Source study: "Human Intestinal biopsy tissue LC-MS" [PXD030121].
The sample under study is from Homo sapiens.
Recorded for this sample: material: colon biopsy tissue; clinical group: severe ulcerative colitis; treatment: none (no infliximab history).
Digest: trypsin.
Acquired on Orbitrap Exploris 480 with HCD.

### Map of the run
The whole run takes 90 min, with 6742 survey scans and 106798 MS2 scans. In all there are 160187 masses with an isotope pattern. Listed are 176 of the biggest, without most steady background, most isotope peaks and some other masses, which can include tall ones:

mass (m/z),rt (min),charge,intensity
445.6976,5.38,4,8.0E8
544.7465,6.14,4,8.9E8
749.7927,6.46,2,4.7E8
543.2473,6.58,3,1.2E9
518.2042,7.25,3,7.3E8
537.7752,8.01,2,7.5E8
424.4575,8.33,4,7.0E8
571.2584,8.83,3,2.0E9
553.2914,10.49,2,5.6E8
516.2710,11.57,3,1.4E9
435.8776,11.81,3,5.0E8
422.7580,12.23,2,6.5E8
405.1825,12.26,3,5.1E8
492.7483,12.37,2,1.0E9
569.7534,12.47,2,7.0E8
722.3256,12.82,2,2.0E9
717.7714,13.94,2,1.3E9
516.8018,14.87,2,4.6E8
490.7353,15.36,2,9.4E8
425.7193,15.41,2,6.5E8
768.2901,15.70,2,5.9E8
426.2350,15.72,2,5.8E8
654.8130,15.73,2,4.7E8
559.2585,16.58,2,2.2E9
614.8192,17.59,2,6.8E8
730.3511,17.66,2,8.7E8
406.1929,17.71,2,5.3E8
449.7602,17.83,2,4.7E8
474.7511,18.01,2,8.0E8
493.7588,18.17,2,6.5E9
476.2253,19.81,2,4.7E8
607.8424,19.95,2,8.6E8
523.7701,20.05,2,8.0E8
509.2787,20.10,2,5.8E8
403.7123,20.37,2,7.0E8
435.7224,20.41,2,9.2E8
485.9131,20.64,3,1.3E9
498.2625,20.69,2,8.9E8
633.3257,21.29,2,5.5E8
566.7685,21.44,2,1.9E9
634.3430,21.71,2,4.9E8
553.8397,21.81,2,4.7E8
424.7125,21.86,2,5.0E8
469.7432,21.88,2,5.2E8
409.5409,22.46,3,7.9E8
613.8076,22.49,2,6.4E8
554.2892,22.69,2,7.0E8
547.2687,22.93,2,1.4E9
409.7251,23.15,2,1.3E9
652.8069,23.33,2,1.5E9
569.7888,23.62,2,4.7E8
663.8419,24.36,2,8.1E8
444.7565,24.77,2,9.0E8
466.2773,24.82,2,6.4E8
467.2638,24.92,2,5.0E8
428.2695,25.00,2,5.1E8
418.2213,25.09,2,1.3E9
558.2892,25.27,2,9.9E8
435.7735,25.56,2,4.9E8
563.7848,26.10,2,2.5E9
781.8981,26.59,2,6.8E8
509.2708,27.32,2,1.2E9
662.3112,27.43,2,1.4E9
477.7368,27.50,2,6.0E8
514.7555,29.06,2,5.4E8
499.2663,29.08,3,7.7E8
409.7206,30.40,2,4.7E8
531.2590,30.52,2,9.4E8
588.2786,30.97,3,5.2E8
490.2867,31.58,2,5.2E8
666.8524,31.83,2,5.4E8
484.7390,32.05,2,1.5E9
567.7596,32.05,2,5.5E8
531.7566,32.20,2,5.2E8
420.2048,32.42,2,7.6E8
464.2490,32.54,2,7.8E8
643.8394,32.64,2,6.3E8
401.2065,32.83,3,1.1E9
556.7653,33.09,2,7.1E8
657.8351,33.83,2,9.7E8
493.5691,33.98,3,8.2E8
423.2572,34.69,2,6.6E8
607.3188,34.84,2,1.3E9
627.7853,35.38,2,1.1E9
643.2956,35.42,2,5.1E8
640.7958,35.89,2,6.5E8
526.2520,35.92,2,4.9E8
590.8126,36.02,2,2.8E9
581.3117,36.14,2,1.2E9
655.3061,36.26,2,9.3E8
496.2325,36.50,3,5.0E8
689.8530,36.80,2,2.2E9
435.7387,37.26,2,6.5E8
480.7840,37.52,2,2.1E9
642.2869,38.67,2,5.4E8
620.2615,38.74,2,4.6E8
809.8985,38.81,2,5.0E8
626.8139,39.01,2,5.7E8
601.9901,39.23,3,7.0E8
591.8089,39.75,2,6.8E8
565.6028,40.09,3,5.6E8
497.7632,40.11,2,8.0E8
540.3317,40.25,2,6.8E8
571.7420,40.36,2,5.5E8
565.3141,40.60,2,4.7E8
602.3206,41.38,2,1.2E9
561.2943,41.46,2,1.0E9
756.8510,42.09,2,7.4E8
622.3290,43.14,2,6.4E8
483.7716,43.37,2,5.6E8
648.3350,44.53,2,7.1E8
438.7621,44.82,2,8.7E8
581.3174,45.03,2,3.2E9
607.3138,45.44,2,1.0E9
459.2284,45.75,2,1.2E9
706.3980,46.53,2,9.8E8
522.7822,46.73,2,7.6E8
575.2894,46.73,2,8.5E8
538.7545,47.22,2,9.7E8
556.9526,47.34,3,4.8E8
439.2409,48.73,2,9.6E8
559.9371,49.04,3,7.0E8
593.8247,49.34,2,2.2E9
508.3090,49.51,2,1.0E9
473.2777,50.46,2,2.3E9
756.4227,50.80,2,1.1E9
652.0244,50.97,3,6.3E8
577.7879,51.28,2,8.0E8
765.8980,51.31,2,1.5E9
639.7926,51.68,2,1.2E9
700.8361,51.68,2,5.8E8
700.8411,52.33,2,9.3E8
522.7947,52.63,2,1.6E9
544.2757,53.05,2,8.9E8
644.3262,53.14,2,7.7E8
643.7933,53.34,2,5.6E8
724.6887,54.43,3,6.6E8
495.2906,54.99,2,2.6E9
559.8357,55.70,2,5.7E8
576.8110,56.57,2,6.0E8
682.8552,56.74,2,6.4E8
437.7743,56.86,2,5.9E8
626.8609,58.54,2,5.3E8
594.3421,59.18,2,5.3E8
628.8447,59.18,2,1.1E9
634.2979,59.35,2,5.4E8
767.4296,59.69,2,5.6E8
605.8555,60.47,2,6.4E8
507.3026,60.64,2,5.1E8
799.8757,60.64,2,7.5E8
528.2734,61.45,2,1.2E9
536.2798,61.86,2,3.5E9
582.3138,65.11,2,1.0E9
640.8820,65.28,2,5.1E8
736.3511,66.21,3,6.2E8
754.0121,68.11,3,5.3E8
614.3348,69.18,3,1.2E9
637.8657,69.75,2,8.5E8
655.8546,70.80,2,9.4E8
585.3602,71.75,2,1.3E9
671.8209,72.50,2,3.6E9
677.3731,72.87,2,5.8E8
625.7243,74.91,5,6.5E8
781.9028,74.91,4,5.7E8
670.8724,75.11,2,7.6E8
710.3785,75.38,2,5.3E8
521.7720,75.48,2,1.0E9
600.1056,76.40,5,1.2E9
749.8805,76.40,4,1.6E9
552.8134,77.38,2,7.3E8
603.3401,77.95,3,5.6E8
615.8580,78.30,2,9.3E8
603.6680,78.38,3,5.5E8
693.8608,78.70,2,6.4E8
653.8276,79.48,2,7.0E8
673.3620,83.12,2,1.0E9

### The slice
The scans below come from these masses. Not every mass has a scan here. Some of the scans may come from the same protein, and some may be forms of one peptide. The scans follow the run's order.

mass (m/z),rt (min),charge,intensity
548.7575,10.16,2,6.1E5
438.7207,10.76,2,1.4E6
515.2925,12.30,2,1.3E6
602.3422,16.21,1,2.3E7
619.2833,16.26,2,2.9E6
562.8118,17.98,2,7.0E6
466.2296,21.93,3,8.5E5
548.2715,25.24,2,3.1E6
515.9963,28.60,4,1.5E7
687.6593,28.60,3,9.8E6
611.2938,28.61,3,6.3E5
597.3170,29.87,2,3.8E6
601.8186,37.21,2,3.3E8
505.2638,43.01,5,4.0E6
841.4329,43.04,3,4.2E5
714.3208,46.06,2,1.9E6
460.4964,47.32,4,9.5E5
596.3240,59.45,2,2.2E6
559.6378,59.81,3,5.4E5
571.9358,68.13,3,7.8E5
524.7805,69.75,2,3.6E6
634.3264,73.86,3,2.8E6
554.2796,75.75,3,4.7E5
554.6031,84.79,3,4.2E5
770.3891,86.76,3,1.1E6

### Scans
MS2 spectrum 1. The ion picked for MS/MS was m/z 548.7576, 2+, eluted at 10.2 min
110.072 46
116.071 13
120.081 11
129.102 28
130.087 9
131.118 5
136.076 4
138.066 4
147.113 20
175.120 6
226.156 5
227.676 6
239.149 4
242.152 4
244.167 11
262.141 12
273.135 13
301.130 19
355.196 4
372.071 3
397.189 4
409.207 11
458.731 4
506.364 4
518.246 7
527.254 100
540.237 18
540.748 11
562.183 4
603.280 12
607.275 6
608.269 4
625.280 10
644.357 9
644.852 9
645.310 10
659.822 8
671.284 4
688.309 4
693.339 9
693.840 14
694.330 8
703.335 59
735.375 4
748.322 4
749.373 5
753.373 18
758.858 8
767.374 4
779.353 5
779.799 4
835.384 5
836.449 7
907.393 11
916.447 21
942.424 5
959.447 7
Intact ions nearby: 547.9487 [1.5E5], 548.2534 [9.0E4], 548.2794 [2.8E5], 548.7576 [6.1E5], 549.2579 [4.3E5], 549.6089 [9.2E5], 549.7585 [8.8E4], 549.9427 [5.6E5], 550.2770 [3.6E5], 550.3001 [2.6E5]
Fragment ions: 147.113 y1+, 262.141 y2+, 409.207 y3+, 625.280 y5+, 959.447 y7+, 301.130 b2+, 688.309 b5+, 835.384 b6+, 129.102 y1-H2O+, 130.087 y1-NH3+, 607.275 y5-H2O+, 779.353 y6-NH3+, 942.424 y7-NH3+, 671.284 b5-NH3+, 273.135 a2+, 540.237 precursor-NH3++, 110.072 imm(H), 120.081 imm(F), 136.076 imm(Y)
Proposed peptide: HYK(+43.01)TDFDK
Certainty: probable, 85%

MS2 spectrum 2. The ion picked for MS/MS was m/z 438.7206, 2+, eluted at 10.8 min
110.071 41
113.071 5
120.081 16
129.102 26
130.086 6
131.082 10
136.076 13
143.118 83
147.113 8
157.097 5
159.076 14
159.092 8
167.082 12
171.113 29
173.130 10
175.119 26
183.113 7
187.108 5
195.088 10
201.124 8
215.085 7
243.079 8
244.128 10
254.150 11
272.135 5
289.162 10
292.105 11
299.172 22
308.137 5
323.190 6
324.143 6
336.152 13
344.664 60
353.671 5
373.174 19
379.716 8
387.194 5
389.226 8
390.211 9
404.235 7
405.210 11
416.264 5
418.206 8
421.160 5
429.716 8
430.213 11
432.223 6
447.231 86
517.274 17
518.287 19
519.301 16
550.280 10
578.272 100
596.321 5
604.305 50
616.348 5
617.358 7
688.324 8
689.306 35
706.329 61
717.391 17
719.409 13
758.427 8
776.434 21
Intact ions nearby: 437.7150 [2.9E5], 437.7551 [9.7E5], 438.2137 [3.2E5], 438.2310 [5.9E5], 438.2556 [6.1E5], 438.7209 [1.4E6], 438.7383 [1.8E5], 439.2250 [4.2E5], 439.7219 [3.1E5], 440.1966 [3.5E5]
Fragment ions: 175.119 y1+, 289.162 y2+, 390.211 y3+, 447.231 y4+, 578.272 y5+, 706.329 y6+, 353.671 y6++, 171.113 b2+, 299.172 b3+, 430.213 b4+, 272.135 y2-NH3+, 688.324 y6-H2O+, 689.306 y6-NH3+, 344.664 y6-H2O++, 143.118 a2+, 429.716 precursor-H2O++, 131.082 int(GT-CO), 159.076 int(GT)
Proposed peptide: GLQMGTNR
Certainty: secure, 99%

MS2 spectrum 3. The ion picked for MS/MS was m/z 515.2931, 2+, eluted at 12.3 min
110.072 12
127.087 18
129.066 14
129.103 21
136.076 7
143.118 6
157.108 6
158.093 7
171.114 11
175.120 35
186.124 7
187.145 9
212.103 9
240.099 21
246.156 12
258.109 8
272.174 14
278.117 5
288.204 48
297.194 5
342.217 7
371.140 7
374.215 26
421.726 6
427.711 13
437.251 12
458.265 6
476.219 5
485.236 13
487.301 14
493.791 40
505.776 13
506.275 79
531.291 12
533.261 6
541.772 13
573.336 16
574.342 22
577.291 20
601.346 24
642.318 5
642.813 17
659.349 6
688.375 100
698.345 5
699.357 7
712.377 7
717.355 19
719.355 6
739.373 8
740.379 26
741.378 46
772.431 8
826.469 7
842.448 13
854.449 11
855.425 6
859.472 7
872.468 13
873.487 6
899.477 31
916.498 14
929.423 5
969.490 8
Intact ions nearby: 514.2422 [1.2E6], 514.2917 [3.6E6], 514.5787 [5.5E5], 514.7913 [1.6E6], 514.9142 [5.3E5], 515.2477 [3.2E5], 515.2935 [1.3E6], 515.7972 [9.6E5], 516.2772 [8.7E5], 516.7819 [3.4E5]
Fragment ions: 175.120 y1+, 246.156 y2+, 374.215 y3+, 487.301 y4+, 601.346 y5+, 688.375 y6+, 859.472 y7+, 916.498 y8+, 171.114 b2+, 342.217 b3+, 157.108 y1-H2O+, 158.093 y1-NH3+, 842.448 y7-NH3+, 421.726 y7-NH3++, 899.477 y8-NH3+, 143.118 a2+
Proposed peptide: LGK(+43.01)SNIQAR
Certainty: probable, 90%

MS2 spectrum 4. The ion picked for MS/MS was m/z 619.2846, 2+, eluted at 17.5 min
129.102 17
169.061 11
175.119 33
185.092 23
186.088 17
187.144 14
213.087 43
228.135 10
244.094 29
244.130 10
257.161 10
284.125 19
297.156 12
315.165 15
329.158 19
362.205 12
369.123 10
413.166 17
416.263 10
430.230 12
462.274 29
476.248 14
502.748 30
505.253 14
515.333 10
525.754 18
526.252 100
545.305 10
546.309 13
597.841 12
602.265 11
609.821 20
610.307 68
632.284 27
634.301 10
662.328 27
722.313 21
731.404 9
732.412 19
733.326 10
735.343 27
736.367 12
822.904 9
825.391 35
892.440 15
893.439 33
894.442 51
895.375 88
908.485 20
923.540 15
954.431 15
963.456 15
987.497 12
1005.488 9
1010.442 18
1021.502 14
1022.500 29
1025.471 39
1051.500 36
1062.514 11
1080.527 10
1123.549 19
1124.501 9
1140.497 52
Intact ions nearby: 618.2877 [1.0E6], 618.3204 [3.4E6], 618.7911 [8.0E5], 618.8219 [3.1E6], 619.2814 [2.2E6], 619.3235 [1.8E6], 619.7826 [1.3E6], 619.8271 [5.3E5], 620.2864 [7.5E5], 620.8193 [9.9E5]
Fragment ions: 362.205 y3+, 476.248 y4+, 662.328 y5+, 825.391 y6+, 954.431 y7+, 1025.471 y8+, 1140.497 y9+, 213.087 b2+, 284.125 b3+, 413.166 b4+, 129.102 y1-H2O+, 257.161 y2-H2O+, 185.092 a2+
Proposed peptide: PDAEYWNSQK
Certainty: probable, 90%

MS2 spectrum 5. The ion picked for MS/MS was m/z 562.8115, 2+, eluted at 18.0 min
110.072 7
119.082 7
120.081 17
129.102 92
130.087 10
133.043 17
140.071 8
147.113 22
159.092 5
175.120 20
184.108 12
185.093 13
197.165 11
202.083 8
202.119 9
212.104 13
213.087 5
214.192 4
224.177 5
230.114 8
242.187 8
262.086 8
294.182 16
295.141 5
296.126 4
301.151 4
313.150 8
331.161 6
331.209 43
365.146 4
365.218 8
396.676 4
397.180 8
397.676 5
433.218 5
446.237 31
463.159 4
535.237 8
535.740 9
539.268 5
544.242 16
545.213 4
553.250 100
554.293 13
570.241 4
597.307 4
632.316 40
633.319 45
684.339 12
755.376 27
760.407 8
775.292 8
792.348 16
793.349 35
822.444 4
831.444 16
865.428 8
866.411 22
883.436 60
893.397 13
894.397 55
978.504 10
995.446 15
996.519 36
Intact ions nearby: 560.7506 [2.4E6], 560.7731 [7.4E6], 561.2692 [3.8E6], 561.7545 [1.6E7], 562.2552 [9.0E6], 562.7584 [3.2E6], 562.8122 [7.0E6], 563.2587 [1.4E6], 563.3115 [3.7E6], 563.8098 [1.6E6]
Fragment ions: 147.113 y1+, 294.182 y2+, 365.218 y3+, 597.307 y5+, 684.339 y6+, 755.376 y7+, 883.436 y8+, 996.519 y9+, 242.187 b2+, 760.407 b7+, 831.444 b8+, 978.504 b9+, 129.102 y1-H2O+, 130.087 y1-NH3+, 865.428 y8-H2O+, 866.411 y8-NH3+, 433.218 y8-H2O++, 224.177 b2-H2O+, 214.192 a2+, 554.293 precursor-NH3++, 120.081 imm(F)
Proposed peptide: KIQASTMAFK
Certainty: secure, 99%
Likely interfering peptide: QTTC(+57.02)WDGVR, 2+, precursor 561.76. Ions: 175.120 y1+, 230.114 b2+, 331.161 b3+, 331.209 y3+, 446.237 y4+, 632.316 y5+, 792.348 y6+, 893.397 y7+

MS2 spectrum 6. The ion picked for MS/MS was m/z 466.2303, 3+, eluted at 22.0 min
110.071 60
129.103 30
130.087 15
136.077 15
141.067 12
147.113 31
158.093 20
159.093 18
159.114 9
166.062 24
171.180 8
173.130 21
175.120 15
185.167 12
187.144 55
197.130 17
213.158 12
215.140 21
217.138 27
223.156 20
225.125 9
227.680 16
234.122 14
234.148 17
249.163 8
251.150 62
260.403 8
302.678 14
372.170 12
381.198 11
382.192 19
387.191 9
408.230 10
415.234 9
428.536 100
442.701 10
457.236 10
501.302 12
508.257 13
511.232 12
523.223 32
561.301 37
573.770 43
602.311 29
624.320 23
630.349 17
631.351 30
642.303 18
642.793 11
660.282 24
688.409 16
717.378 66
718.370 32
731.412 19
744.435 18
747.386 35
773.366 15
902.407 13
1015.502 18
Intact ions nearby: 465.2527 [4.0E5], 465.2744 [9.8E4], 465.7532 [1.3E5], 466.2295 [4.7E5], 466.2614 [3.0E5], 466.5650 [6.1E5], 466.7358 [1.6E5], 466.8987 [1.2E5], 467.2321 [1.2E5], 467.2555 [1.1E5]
Fragment ions: 147.113 y1+, 234.148 y2+, 523.223 y4+, 660.282 y5+, 773.366 y6+, 387.191 y6++, 902.407 y7+, 1015.502 y8+, 508.257 y8++, 573.770 y9++, 642.303 y10++, 428.536 y10+++, 251.150 b2+, 382.192 b3+, 624.320 b5+, 129.103 y1-H2O+, 130.087 y1-NH3+, 442.701 y7-H2O++, 223.156 a2+, 110.071 imm(H)
Proposed peptide: LHMLELHC(+57.02)ESK
Certainty: secure, 99%

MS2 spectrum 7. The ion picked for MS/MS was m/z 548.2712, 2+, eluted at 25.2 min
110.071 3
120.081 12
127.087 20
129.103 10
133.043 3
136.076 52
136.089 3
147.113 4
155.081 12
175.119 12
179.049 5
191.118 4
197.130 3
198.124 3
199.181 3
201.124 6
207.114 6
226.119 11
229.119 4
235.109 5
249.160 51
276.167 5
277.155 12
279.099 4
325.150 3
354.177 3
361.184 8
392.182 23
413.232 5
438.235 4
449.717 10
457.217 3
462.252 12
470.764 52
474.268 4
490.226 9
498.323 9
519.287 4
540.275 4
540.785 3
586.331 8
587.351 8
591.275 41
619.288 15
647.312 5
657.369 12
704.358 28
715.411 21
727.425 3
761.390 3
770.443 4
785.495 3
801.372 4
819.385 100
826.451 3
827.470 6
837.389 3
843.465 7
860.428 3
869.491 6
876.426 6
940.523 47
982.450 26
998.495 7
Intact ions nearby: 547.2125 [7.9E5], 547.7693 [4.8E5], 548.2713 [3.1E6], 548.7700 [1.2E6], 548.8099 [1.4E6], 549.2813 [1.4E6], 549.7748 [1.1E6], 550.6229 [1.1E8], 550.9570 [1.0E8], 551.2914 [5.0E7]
Fragment ions: 175.119 y1+, 361.184 y3+, 490.226 y4+, 591.275 y5+, 704.358 y6+, 819.385 y7+, 982.450 y8+, 277.155 b2+, 392.182 b3+, 801.372 y7-H2O+, 249.160 a2+, 201.124 int(DI-CO), 229.119 int(DI), 279.099 int(YD), 136.076 imm(Y)
Proposed peptide: LYDITEGER
Certainty: secure, 99%

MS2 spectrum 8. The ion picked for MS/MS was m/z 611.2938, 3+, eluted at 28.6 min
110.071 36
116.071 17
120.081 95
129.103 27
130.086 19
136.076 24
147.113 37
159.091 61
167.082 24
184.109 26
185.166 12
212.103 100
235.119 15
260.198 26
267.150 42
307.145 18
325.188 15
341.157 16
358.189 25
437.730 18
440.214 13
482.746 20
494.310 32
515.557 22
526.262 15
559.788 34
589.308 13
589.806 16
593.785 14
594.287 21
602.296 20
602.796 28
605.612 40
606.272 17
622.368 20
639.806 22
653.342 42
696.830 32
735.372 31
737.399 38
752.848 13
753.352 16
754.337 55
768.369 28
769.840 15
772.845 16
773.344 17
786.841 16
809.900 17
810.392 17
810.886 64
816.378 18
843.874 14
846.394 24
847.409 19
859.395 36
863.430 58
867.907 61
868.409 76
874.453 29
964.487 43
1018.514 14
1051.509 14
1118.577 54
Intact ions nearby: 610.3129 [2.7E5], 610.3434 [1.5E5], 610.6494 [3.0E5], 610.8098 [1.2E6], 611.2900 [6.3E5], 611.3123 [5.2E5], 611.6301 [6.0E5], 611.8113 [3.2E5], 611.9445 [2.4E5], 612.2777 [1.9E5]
Fragment ions: 147.113 y1+, 260.198 y2+, 494.310 y4+, 622.368 y5+, 737.399 y6+, 874.453 y7+, 437.730 y7++, 1118.577 y9+, 559.788 y9++, 639.806 y10++, 696.830 y11++, 754.337 y12++, 810.886 y13++, 867.907 y14++, 212.103 b2+, 325.188 b3+, 440.214 b4+, 786.841 b13++, 129.103 y1-H2O+, 130.086 y1-NH3+, 859.395 y14-NH3++, 184.109 a2+, 605.612 precursor-NH3+++, 235.119 int(PH), 110.071 imm(H), 120.081 imm(F), 868.409 y14++ M+1
Proposed peptide: PNLDNC(+57.02)PFHDQPHLK
Certainty: secure, 99%

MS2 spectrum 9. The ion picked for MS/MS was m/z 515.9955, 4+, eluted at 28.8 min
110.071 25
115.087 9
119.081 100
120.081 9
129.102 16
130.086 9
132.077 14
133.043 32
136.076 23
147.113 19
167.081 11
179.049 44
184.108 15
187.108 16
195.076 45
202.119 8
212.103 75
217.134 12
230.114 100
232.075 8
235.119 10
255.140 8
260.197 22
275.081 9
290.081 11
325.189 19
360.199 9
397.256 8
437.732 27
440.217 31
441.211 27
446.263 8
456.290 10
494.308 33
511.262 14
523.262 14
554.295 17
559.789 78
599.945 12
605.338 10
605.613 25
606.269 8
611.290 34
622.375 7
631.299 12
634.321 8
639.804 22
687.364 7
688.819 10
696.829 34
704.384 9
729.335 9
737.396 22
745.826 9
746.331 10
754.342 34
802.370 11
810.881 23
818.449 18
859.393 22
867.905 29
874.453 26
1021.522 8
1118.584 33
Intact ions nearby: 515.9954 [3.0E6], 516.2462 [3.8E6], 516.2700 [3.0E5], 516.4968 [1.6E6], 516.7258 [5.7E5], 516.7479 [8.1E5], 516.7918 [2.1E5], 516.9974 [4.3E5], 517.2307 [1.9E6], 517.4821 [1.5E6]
Against scan 8, this peptide measures about 229.09 Da heavier. The peaks in common include scan 8's y7++, y9+, y9++, y10++, y11++, y12++, y13++ and y14++. Shifted by that mass: scan 8's b3+ to 554.295 (b5+ here).
Fragment ions: 147.113 y1+, 260.197 y2+, 397.256 y3+, 494.308 y4+, 622.375 y5+, 737.396 y6+, 874.453 y7+, 437.732 y7++, 1021.522 y8+, 511.262 y8++, 1118.584 y9+, 559.789 y9++, 639.804 y10++, 696.829 y11++, 754.342 y12++, 810.881 y13++, 867.905 y14++, 611.290 y15+++, 230.114 b2+, 441.211 b4+, 554.295 b5+, 129.102 y1-H2O+, 130.086 y1-NH3+, 605.338 y5-NH3+, 360.199 y6-H2O++, 631.299 y10-NH3++, 745.826 y12-NH3++, 802.370 y13-NH3++, 859.393 y14-NH3++, 212.103 b2-H2O+, 202.119 a2+, 235.119 int(PH), 275.081 int(NC(+57.02)), 325.189 int(PNL), 440.217 int(PNLD), 110.071 imm(H), 120.081 imm(F), 133.043 imm(C(cam)), 746.331 y12-NH3++ M+1
Proposed peptide: TQPNLDNC(+57.02)PFHDQPHLK
Certainty: secure, 99%

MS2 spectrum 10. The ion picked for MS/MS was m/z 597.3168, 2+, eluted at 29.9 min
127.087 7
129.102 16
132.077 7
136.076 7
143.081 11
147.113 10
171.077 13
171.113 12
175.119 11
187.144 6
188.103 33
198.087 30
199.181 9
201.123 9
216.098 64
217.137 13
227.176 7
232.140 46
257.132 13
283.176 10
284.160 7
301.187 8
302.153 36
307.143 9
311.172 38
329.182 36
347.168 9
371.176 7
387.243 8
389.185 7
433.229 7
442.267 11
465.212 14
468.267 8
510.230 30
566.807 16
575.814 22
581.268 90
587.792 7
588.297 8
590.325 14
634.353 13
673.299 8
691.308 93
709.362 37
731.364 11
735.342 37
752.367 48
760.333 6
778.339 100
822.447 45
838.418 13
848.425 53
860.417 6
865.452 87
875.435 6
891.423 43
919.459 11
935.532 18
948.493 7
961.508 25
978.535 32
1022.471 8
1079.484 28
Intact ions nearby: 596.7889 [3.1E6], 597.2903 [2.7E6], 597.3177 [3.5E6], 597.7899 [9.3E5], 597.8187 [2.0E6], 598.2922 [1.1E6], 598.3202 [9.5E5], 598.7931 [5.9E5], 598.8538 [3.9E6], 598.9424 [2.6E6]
Fragment ions: 175.119 y1+, 232.140 y2+, 347.168 y3+, 510.230 y4+, 581.268 y5+, 752.367 y6+, 865.452 y7+, 433.229 y7++, 978.535 y8+, 216.098 b2+, 329.182 b3+, 442.267 b4+, 735.342 y6-NH3+, 848.425 y7-NH3+, 961.508 y8-NH3+, 198.087 b2-H2O+, 311.172 b3-H2O+, 188.103 a2+, 301.187 a3+, 199.181 int(IL-CO), 227.176 int(IL), 136.076 imm(Y)
Proposed peptide: NTILK(+43.01)AYDGR
Certainty: probable, 90%

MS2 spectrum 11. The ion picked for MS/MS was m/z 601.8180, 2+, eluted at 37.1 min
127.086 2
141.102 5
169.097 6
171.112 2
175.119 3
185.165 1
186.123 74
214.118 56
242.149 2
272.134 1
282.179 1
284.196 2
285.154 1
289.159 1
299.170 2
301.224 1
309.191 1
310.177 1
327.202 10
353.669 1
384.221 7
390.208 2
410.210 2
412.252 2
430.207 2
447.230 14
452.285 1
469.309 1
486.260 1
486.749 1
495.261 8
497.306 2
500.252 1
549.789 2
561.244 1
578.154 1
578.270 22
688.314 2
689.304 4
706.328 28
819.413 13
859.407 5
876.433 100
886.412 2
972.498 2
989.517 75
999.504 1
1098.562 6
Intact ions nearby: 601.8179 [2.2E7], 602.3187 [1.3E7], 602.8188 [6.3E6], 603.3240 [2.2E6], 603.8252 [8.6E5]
Relative to scan 2, the neutral mass is about 326.19 Da heavier. Shared peaks include that scan's y1+, y2+, y3+, y4+, y5+, y6+ and y6++. Shifted by that mass: scan 2's b2+ to 497.306 (b5+ here).
Fragment ions: 175.119 y1+, 289.159 y2+, 390.208 y3+, 447.230 y4+, 578.270 y5+, 706.328 y6+, 353.669 y6++, 819.413 y7+, 410.210 y7++, 876.433 y8+, 989.517 y9+, 495.261 y9++, 214.118 b2+, 327.202 b3+, 384.221 b4+, 497.306 b5+, 272.134 y2-NH3+, 430.207 y4-NH3+, 561.244 y5-NH3+, 688.314 y6-H2O+, 689.304 y6-NH3+, 859.407 y8-NH3+, 972.498 y9-NH3+, 486.260 y9-H2O++, 486.749 y9-NH3++, 309.191 b3-H2O+, 310.177 b3-NH3+, 186.123 a2+, 469.309 a5+, 171.112 int(IG), 242.149 int(LQ), 284.196 int(IGL), 299.170 int(GLQ), 412.252 int(IGLQ)
Proposed peptide: NVIGLQMGTNR
Certainty: secure, 99%

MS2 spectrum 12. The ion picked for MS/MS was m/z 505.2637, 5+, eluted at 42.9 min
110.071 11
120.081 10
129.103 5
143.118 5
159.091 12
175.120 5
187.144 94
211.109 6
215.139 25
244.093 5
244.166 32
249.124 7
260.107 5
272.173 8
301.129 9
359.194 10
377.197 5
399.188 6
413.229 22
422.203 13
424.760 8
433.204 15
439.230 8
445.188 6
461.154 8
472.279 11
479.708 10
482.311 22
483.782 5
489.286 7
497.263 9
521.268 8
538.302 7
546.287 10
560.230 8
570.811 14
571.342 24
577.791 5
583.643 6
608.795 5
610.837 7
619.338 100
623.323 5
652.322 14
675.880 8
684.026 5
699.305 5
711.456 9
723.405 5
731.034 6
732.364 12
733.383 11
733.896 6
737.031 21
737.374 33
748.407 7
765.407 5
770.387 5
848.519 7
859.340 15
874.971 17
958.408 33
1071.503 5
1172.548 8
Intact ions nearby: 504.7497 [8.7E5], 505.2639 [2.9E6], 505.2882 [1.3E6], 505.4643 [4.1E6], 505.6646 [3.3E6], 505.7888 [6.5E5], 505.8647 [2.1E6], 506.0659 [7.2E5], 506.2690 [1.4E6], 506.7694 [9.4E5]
Fragment ions: 175.120 y1+, 272.173 y2+, 482.311 y4+, 711.456 y6+, 848.519 y7+, 424.760 y7++, 489.286 y8++, 570.811 y9++, 619.338 y10++, 413.229 y10+++, 675.880 y11++, 733.383 y12++, 874.971 y15++, 583.643 y15+++, 737.031 y18+++, 215.139 b2+, 1172.548 b10+, 187.144 a2+, 260.107 int(VC(+57.02)), 301.129 int(YH), 399.188 int(PSVD), 560.230 int(VC(+57.02)YH), 110.071 imm(H)
Proposed peptide: TIVC(+57.02)YHPSVDIPYEHTKPIPR
Certainty: secure, 99%

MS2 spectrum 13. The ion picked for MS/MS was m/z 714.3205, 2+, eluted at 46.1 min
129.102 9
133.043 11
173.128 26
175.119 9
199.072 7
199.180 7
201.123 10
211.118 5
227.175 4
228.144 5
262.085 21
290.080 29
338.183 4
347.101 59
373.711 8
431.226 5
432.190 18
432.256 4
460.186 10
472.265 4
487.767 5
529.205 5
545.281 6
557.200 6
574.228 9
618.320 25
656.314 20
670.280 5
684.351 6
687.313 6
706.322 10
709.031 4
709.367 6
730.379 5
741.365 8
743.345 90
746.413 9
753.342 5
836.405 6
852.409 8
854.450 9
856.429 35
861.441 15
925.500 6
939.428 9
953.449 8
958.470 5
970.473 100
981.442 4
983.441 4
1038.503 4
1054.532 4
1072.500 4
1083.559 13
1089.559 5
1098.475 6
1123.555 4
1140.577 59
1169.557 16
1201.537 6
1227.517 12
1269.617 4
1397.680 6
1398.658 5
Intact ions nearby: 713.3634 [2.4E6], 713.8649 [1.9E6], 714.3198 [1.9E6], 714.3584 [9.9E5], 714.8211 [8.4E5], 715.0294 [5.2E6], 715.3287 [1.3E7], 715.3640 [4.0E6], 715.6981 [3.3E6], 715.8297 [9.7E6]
Fragment ions: 852.409 y7+, 983.441 y8+, 1098.475 y9+, 1227.517 y10+, 201.123 b2+, 129.102 y1-H2O+, 173.128 a2+
Proposed peptide: SIEDMTEEAFQK
Certainty: probable, 90%
Likely interfering peptide: ARPFPDGLAEDIDKGEVSAR, 3+, precursor 715.03. Ions: 175.119 y1+, 228.144 b2+, 432.256 y4+, 472.265 b4+, 618.320 y6+, 741.365 b7+, 746.413 y7+, 854.450 b8+, 861.441 y8+, 1054.532 b10+, 1169.557 b11+

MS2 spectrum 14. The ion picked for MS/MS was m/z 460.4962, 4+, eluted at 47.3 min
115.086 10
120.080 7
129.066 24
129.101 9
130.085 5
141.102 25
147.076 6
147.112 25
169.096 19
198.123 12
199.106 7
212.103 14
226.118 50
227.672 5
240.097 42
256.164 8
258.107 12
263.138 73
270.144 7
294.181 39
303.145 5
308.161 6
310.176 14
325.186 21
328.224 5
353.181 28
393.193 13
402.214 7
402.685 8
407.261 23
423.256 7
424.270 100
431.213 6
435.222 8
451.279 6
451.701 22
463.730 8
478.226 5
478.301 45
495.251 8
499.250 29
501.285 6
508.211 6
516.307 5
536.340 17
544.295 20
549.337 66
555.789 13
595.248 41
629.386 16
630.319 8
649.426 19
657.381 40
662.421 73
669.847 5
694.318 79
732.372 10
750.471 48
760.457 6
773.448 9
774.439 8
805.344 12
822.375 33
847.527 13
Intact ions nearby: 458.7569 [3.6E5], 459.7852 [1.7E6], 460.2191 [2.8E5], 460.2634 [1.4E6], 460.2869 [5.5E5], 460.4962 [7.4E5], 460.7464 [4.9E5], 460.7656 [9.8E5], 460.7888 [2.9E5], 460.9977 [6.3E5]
Fragment ions: 732.372 y6+, 435.222 y7++, 463.730 y8++, 499.250 y9++, 555.789 y10++, 669.847 y12++, 303.145 b2+, 402.214 b3+, 501.285 b4+, 630.319 b5+
Proposed peptide: MK(+43.01)VVEVLAGHGHLYSR
Certainty: outside chance, 35%

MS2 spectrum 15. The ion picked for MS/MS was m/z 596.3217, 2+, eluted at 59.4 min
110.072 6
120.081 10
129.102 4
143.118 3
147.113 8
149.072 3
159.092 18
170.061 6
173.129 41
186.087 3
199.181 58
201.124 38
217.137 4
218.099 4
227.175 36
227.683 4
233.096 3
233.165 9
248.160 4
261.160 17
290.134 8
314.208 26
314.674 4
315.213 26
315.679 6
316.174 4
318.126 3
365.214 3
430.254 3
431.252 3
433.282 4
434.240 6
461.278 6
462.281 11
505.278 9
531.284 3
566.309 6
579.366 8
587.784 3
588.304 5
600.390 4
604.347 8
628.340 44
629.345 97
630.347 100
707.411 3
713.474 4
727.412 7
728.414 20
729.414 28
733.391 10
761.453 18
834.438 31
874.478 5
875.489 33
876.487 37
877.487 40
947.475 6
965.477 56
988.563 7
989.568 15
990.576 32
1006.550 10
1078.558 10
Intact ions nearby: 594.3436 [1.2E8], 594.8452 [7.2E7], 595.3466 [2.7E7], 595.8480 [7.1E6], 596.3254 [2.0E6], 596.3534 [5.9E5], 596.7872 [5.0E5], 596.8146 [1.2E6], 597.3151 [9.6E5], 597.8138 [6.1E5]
Fragment ions: 147.113 y1+, 248.160 y2+, 434.240 y3+, 505.278 y4+, 604.347 y5+, 733.391 y6+, 834.438 y7+, 965.477 y8+, 1078.558 y9+, 227.175 b2+, 588.304 b5+, 129.102 y1-H2O+, 947.475 y8-H2O+, 199.181 a2+, 159.092 imm(W)
Proposed peptide: LLMTEVAWTK
Certainty: secure, 99%

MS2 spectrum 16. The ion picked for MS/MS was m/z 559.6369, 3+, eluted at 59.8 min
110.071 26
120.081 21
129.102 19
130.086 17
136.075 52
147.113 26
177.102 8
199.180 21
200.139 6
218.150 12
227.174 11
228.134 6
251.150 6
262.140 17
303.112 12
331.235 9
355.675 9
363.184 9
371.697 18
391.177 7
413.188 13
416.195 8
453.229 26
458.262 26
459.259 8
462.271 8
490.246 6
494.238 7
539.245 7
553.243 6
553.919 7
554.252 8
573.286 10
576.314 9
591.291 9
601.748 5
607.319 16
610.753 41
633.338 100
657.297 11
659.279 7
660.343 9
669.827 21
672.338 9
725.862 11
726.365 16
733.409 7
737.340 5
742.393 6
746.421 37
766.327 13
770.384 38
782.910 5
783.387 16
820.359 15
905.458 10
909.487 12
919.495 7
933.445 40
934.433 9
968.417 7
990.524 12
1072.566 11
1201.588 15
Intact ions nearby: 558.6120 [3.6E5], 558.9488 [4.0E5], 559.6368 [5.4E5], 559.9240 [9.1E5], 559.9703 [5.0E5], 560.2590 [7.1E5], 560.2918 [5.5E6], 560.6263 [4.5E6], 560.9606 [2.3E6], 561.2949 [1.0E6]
Against scan 15, the neutral mass is about 485.26 Da heavier. Shared peaks include scan 15's b2+ and y1+. Shifted by that mass: that scan's y2+ to 733.409 (y6+ here), y3+ to 919.495 (y7+ here), y4+ to 990.524 (y8+ here).
Fragment ions: 147.113 y1+, 733.409 y6+, 919.495 y7+, 990.524 y8+, 660.343 y11++, 725.862 y12++, 227.174 b2+, 459.259 b4+, 129.102 y1-H2O+, 130.086 y1-NH3+, 1072.566 y9-NH3+, 199.180 a2+, 726.365 y12++ M+1
Proposed peptide: LLMTEVAWTKDELK
Certainty: secure, 99%
Likely interfering peptide: INIHEYYLGNMLAK, 3+, precursor 560.29. Ions: 218.150 y2+, 228.134 b2+, 331.235 y3+, 462.271 y4+, 576.314 y5+, 607.319 b5+, 633.338 y6+, 746.421 y7+, 770.384 b6+, 909.487 y8+, 933.445 b7+, 1201.588 y10+

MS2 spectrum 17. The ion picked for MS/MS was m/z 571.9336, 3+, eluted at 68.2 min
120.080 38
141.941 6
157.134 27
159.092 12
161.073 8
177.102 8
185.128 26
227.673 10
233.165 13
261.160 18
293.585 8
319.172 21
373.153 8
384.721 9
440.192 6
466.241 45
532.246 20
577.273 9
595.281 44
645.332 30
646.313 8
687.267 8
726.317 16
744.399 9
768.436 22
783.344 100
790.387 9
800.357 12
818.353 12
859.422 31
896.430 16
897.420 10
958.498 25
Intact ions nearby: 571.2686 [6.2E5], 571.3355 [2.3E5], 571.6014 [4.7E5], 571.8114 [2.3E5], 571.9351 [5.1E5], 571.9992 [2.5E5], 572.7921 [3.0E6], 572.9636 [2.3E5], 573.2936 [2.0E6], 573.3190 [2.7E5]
Fragment ions: 319.172 y3+, 466.241 y4+, 595.281 y5+, 726.317 y6+, 783.344 y7+, 896.430 y8+, 818.353 b7+, 577.273 y5-H2O+, 687.267 b6-H2O+, 800.357 b7-H2O+, 120.080 imm(F), 159.092 imm(W)
Proposed peptide: WTSQDSLLGMEFSGR
Certainty: probable, 90%

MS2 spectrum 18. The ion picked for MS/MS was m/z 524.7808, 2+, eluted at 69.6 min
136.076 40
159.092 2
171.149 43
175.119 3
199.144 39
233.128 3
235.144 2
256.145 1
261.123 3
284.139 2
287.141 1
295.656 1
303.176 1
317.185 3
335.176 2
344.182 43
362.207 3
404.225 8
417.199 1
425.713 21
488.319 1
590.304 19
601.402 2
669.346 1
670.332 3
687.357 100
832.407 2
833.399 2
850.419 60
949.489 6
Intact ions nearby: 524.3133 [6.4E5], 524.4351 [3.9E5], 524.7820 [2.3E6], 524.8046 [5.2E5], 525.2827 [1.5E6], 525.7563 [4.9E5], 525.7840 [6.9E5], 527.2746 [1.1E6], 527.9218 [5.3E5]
Fragment ions: none made
Proposed peptide: unassigned

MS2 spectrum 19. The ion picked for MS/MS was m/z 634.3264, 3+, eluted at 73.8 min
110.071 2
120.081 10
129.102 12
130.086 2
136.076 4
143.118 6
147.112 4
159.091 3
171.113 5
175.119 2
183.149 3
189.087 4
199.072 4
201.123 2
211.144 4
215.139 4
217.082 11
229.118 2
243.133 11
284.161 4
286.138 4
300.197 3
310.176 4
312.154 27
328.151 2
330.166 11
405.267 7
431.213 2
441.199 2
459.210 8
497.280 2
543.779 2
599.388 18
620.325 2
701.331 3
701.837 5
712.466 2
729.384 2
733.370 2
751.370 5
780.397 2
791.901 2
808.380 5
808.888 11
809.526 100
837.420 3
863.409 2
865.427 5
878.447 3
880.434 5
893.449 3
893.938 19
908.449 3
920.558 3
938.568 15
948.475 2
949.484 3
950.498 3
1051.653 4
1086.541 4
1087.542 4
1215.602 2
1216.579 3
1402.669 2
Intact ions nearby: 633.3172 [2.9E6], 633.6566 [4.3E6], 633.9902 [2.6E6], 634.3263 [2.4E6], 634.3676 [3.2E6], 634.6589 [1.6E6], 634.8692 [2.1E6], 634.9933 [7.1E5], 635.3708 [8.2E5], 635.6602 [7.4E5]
Fragment ions: 147.112 y1+, 310.176 y2+, 733.370 y5+, 880.434 y6+, 908.449 b7+, 129.102 y1-H2O+, 130.086 y1-NH3+, 863.409 y6-NH3+, 110.071 imm(H), 120.081 imm(F), 136.076 imm(Y)
Proposed peptide: FKDIFQEIFDK(+43.01)HYK
Certainty: outside chance, 35%

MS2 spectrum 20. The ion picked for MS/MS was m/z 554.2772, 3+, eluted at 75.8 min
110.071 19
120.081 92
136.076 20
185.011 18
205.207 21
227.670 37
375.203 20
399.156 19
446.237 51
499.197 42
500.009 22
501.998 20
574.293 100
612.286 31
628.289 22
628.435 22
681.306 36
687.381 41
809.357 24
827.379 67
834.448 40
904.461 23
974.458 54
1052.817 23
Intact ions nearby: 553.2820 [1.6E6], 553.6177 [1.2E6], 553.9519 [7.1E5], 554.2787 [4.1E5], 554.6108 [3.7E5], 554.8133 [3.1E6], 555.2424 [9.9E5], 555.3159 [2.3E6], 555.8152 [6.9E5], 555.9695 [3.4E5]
Fragment ions: 375.203 y3+, 446.237 y4+, 574.293 y5+, 687.381 y6+, 834.448 y7+, 827.379 b7+, 974.458 b8+, 499.197 b4-H2O+, 612.286 b5-H2O+, 681.306 b6-H2O+, 809.357 b7-H2O+, 120.081 imm(F)
Proposed peptide: QMEQIS(-18.01)QFLQAAER
Certainty: uncertain, 55%
Not ruled out: QME(-18.01)QISQFLQAAER (outside chance, 30%)
Same sequence; the site is what is uncertain.

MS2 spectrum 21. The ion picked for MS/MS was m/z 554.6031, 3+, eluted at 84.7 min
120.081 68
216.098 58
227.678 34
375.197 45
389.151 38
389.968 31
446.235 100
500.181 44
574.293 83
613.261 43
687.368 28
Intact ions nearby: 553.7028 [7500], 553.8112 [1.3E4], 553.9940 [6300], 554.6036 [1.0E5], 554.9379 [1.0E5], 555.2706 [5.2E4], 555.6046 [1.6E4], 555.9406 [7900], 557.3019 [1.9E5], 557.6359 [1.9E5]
Fragment ions: 375.197 y3+, 446.235 y4+, 574.293 y5+, 687.368 y6+, 500.181 b4+, 613.261 b5+, 216.098 int(SQ), 120.081 imm(F)
Proposed peptide: (-17.03)-QMEQISQFLQAAER
Certainty: probable, 90%

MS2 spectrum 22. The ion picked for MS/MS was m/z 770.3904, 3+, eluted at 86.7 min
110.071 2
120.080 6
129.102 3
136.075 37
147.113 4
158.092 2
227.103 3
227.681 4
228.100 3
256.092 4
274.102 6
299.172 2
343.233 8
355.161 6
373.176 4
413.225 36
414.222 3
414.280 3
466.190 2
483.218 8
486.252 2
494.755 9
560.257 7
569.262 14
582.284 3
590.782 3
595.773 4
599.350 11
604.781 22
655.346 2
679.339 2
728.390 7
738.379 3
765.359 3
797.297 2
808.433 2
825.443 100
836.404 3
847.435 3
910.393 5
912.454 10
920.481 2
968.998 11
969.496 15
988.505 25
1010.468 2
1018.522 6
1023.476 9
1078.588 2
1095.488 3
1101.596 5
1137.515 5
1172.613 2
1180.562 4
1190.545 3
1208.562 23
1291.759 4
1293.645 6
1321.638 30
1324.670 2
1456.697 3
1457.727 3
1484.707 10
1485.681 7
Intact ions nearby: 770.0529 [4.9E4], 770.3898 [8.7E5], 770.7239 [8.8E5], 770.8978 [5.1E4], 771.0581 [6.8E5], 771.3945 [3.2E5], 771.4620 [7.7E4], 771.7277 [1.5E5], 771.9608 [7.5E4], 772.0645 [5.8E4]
Fragment ions: 147.113 y1+, 343.233 y3+, 599.350 y6+, 728.390 y7+, 825.443 y8+, 413.225 y8++, 988.505 y9+, 494.755 y9++, 1101.596 y10+, 1172.613 y11+, 912.454 y16++, 968.998 y17++, 1018.522 y18++, 274.102 b3+, 373.176 b4+, 486.252 b5+, 797.297 b7+, 910.393 b8+, 1023.476 b9+, 1137.515 b10+, 1208.562 b11+, 1321.638 b12+, 1484.707 b13+, 129.102 y1-H2O+, 256.092 b3-H2O+, 355.161 b4-H2O+, 1190.545 b11-H2O+, 1180.562 a11+, 1293.645 a12+, 1456.697 a13+, 227.103 int(PE), 299.172 int(INA), 483.218 int(PEGQA), 136.075 imm(Y), 969.496 y17++ M+1
Proposed peptide: DGTVLC(+57.02)ELINALYPEGQAPVK with a sodium ion in place of a proton (+21.982 Da); the site is not settled
Certainty: probable, 90%

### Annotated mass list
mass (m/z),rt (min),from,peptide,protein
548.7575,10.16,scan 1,HYK(+43.01)TDFDK,IDH2
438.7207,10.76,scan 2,GLQMGTNR,TAGLN2
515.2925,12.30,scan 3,LGK(+43.01)SNIQAR,CHTOP
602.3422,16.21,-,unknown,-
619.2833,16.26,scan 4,PDAEYWNSQK,HLA-DRB1 (or a close relative)
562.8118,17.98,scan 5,KIQASTMAFK,TAGLN2
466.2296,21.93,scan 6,LHMLELHC(+57.02)ESK,CHL1
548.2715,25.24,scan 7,LYDITEGER,TPK1
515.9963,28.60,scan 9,TQPNLDNC(+57.02)PFHDQPHLK,CST3
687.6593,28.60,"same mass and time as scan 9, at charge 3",TQPNLDNC(+57.02)PFHDQPHLK,CST3
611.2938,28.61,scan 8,PNLDNC(+57.02)PFHDQPHLK,CST3
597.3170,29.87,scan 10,NTILK(+43.01)AYDGR,IDH2
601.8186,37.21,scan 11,NVIGLQMGTNR,TAGLN2
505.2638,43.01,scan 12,TIVC(+57.02)YHPSVDIPYEHTKPIPR,MRPL42
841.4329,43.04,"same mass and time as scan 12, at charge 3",TIVC(+57.02)YHPSVDIPYEHTKPIPR,MRPL42
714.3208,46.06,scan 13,SIEDMTEEAFQK,IDE
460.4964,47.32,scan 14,MK(+43.01)VVEVLAGHGHLYSR (only a guess),"FASN, if the peptide is right"
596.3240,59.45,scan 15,LLMTEVAWTK,IDE
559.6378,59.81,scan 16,LLMTEVAWTKDELK,IDE
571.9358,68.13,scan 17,WTSQDSLLGMEFSGR,FASN
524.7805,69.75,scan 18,unknown,-
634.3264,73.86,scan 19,FKDIFQEIFDK(+43.01)HYK (only a guess),"IDH2, if the peptide is right"
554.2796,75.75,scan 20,QMEQIS(-18.01)QFLQAAER (site uncertain),TAGLN2
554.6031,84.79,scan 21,(-17.03)-QMEQISQFLQAAER,TAGLN2
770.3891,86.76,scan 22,DGTVLC(+57.02)ELINALYPEGQAPVK with a sodium ion in place of a proton (+21.982 Da); the site is not settled,TAGLN2

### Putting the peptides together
- Scans 1 and 10: 2 peptides of Isocitrate dehydrogenase [NADP], mitochondrial (IDH2, P48735). These scans cover residues 252-261 and 273-280 of its 452 residues. Scan 19 may belong here too.
- Scans 2, 5, 11, 20, 21 and 22: 5 peptides of Transgelin-2 (TAGLN2, P37802). These scans cover residues 58-102 and 172-182 of its 199 residues.
- Scans 8 and 9: 2 peptides of Cystatin-C (CST3, P01034). These scans cover residues 102-118 of its 146 residues.
- Scans 13, 15 and 16: 3 peptides of Insulin-degrading enzyme (IDE, P14735). These scans cover residues 688-701 and 873-884 of its 1019 residues.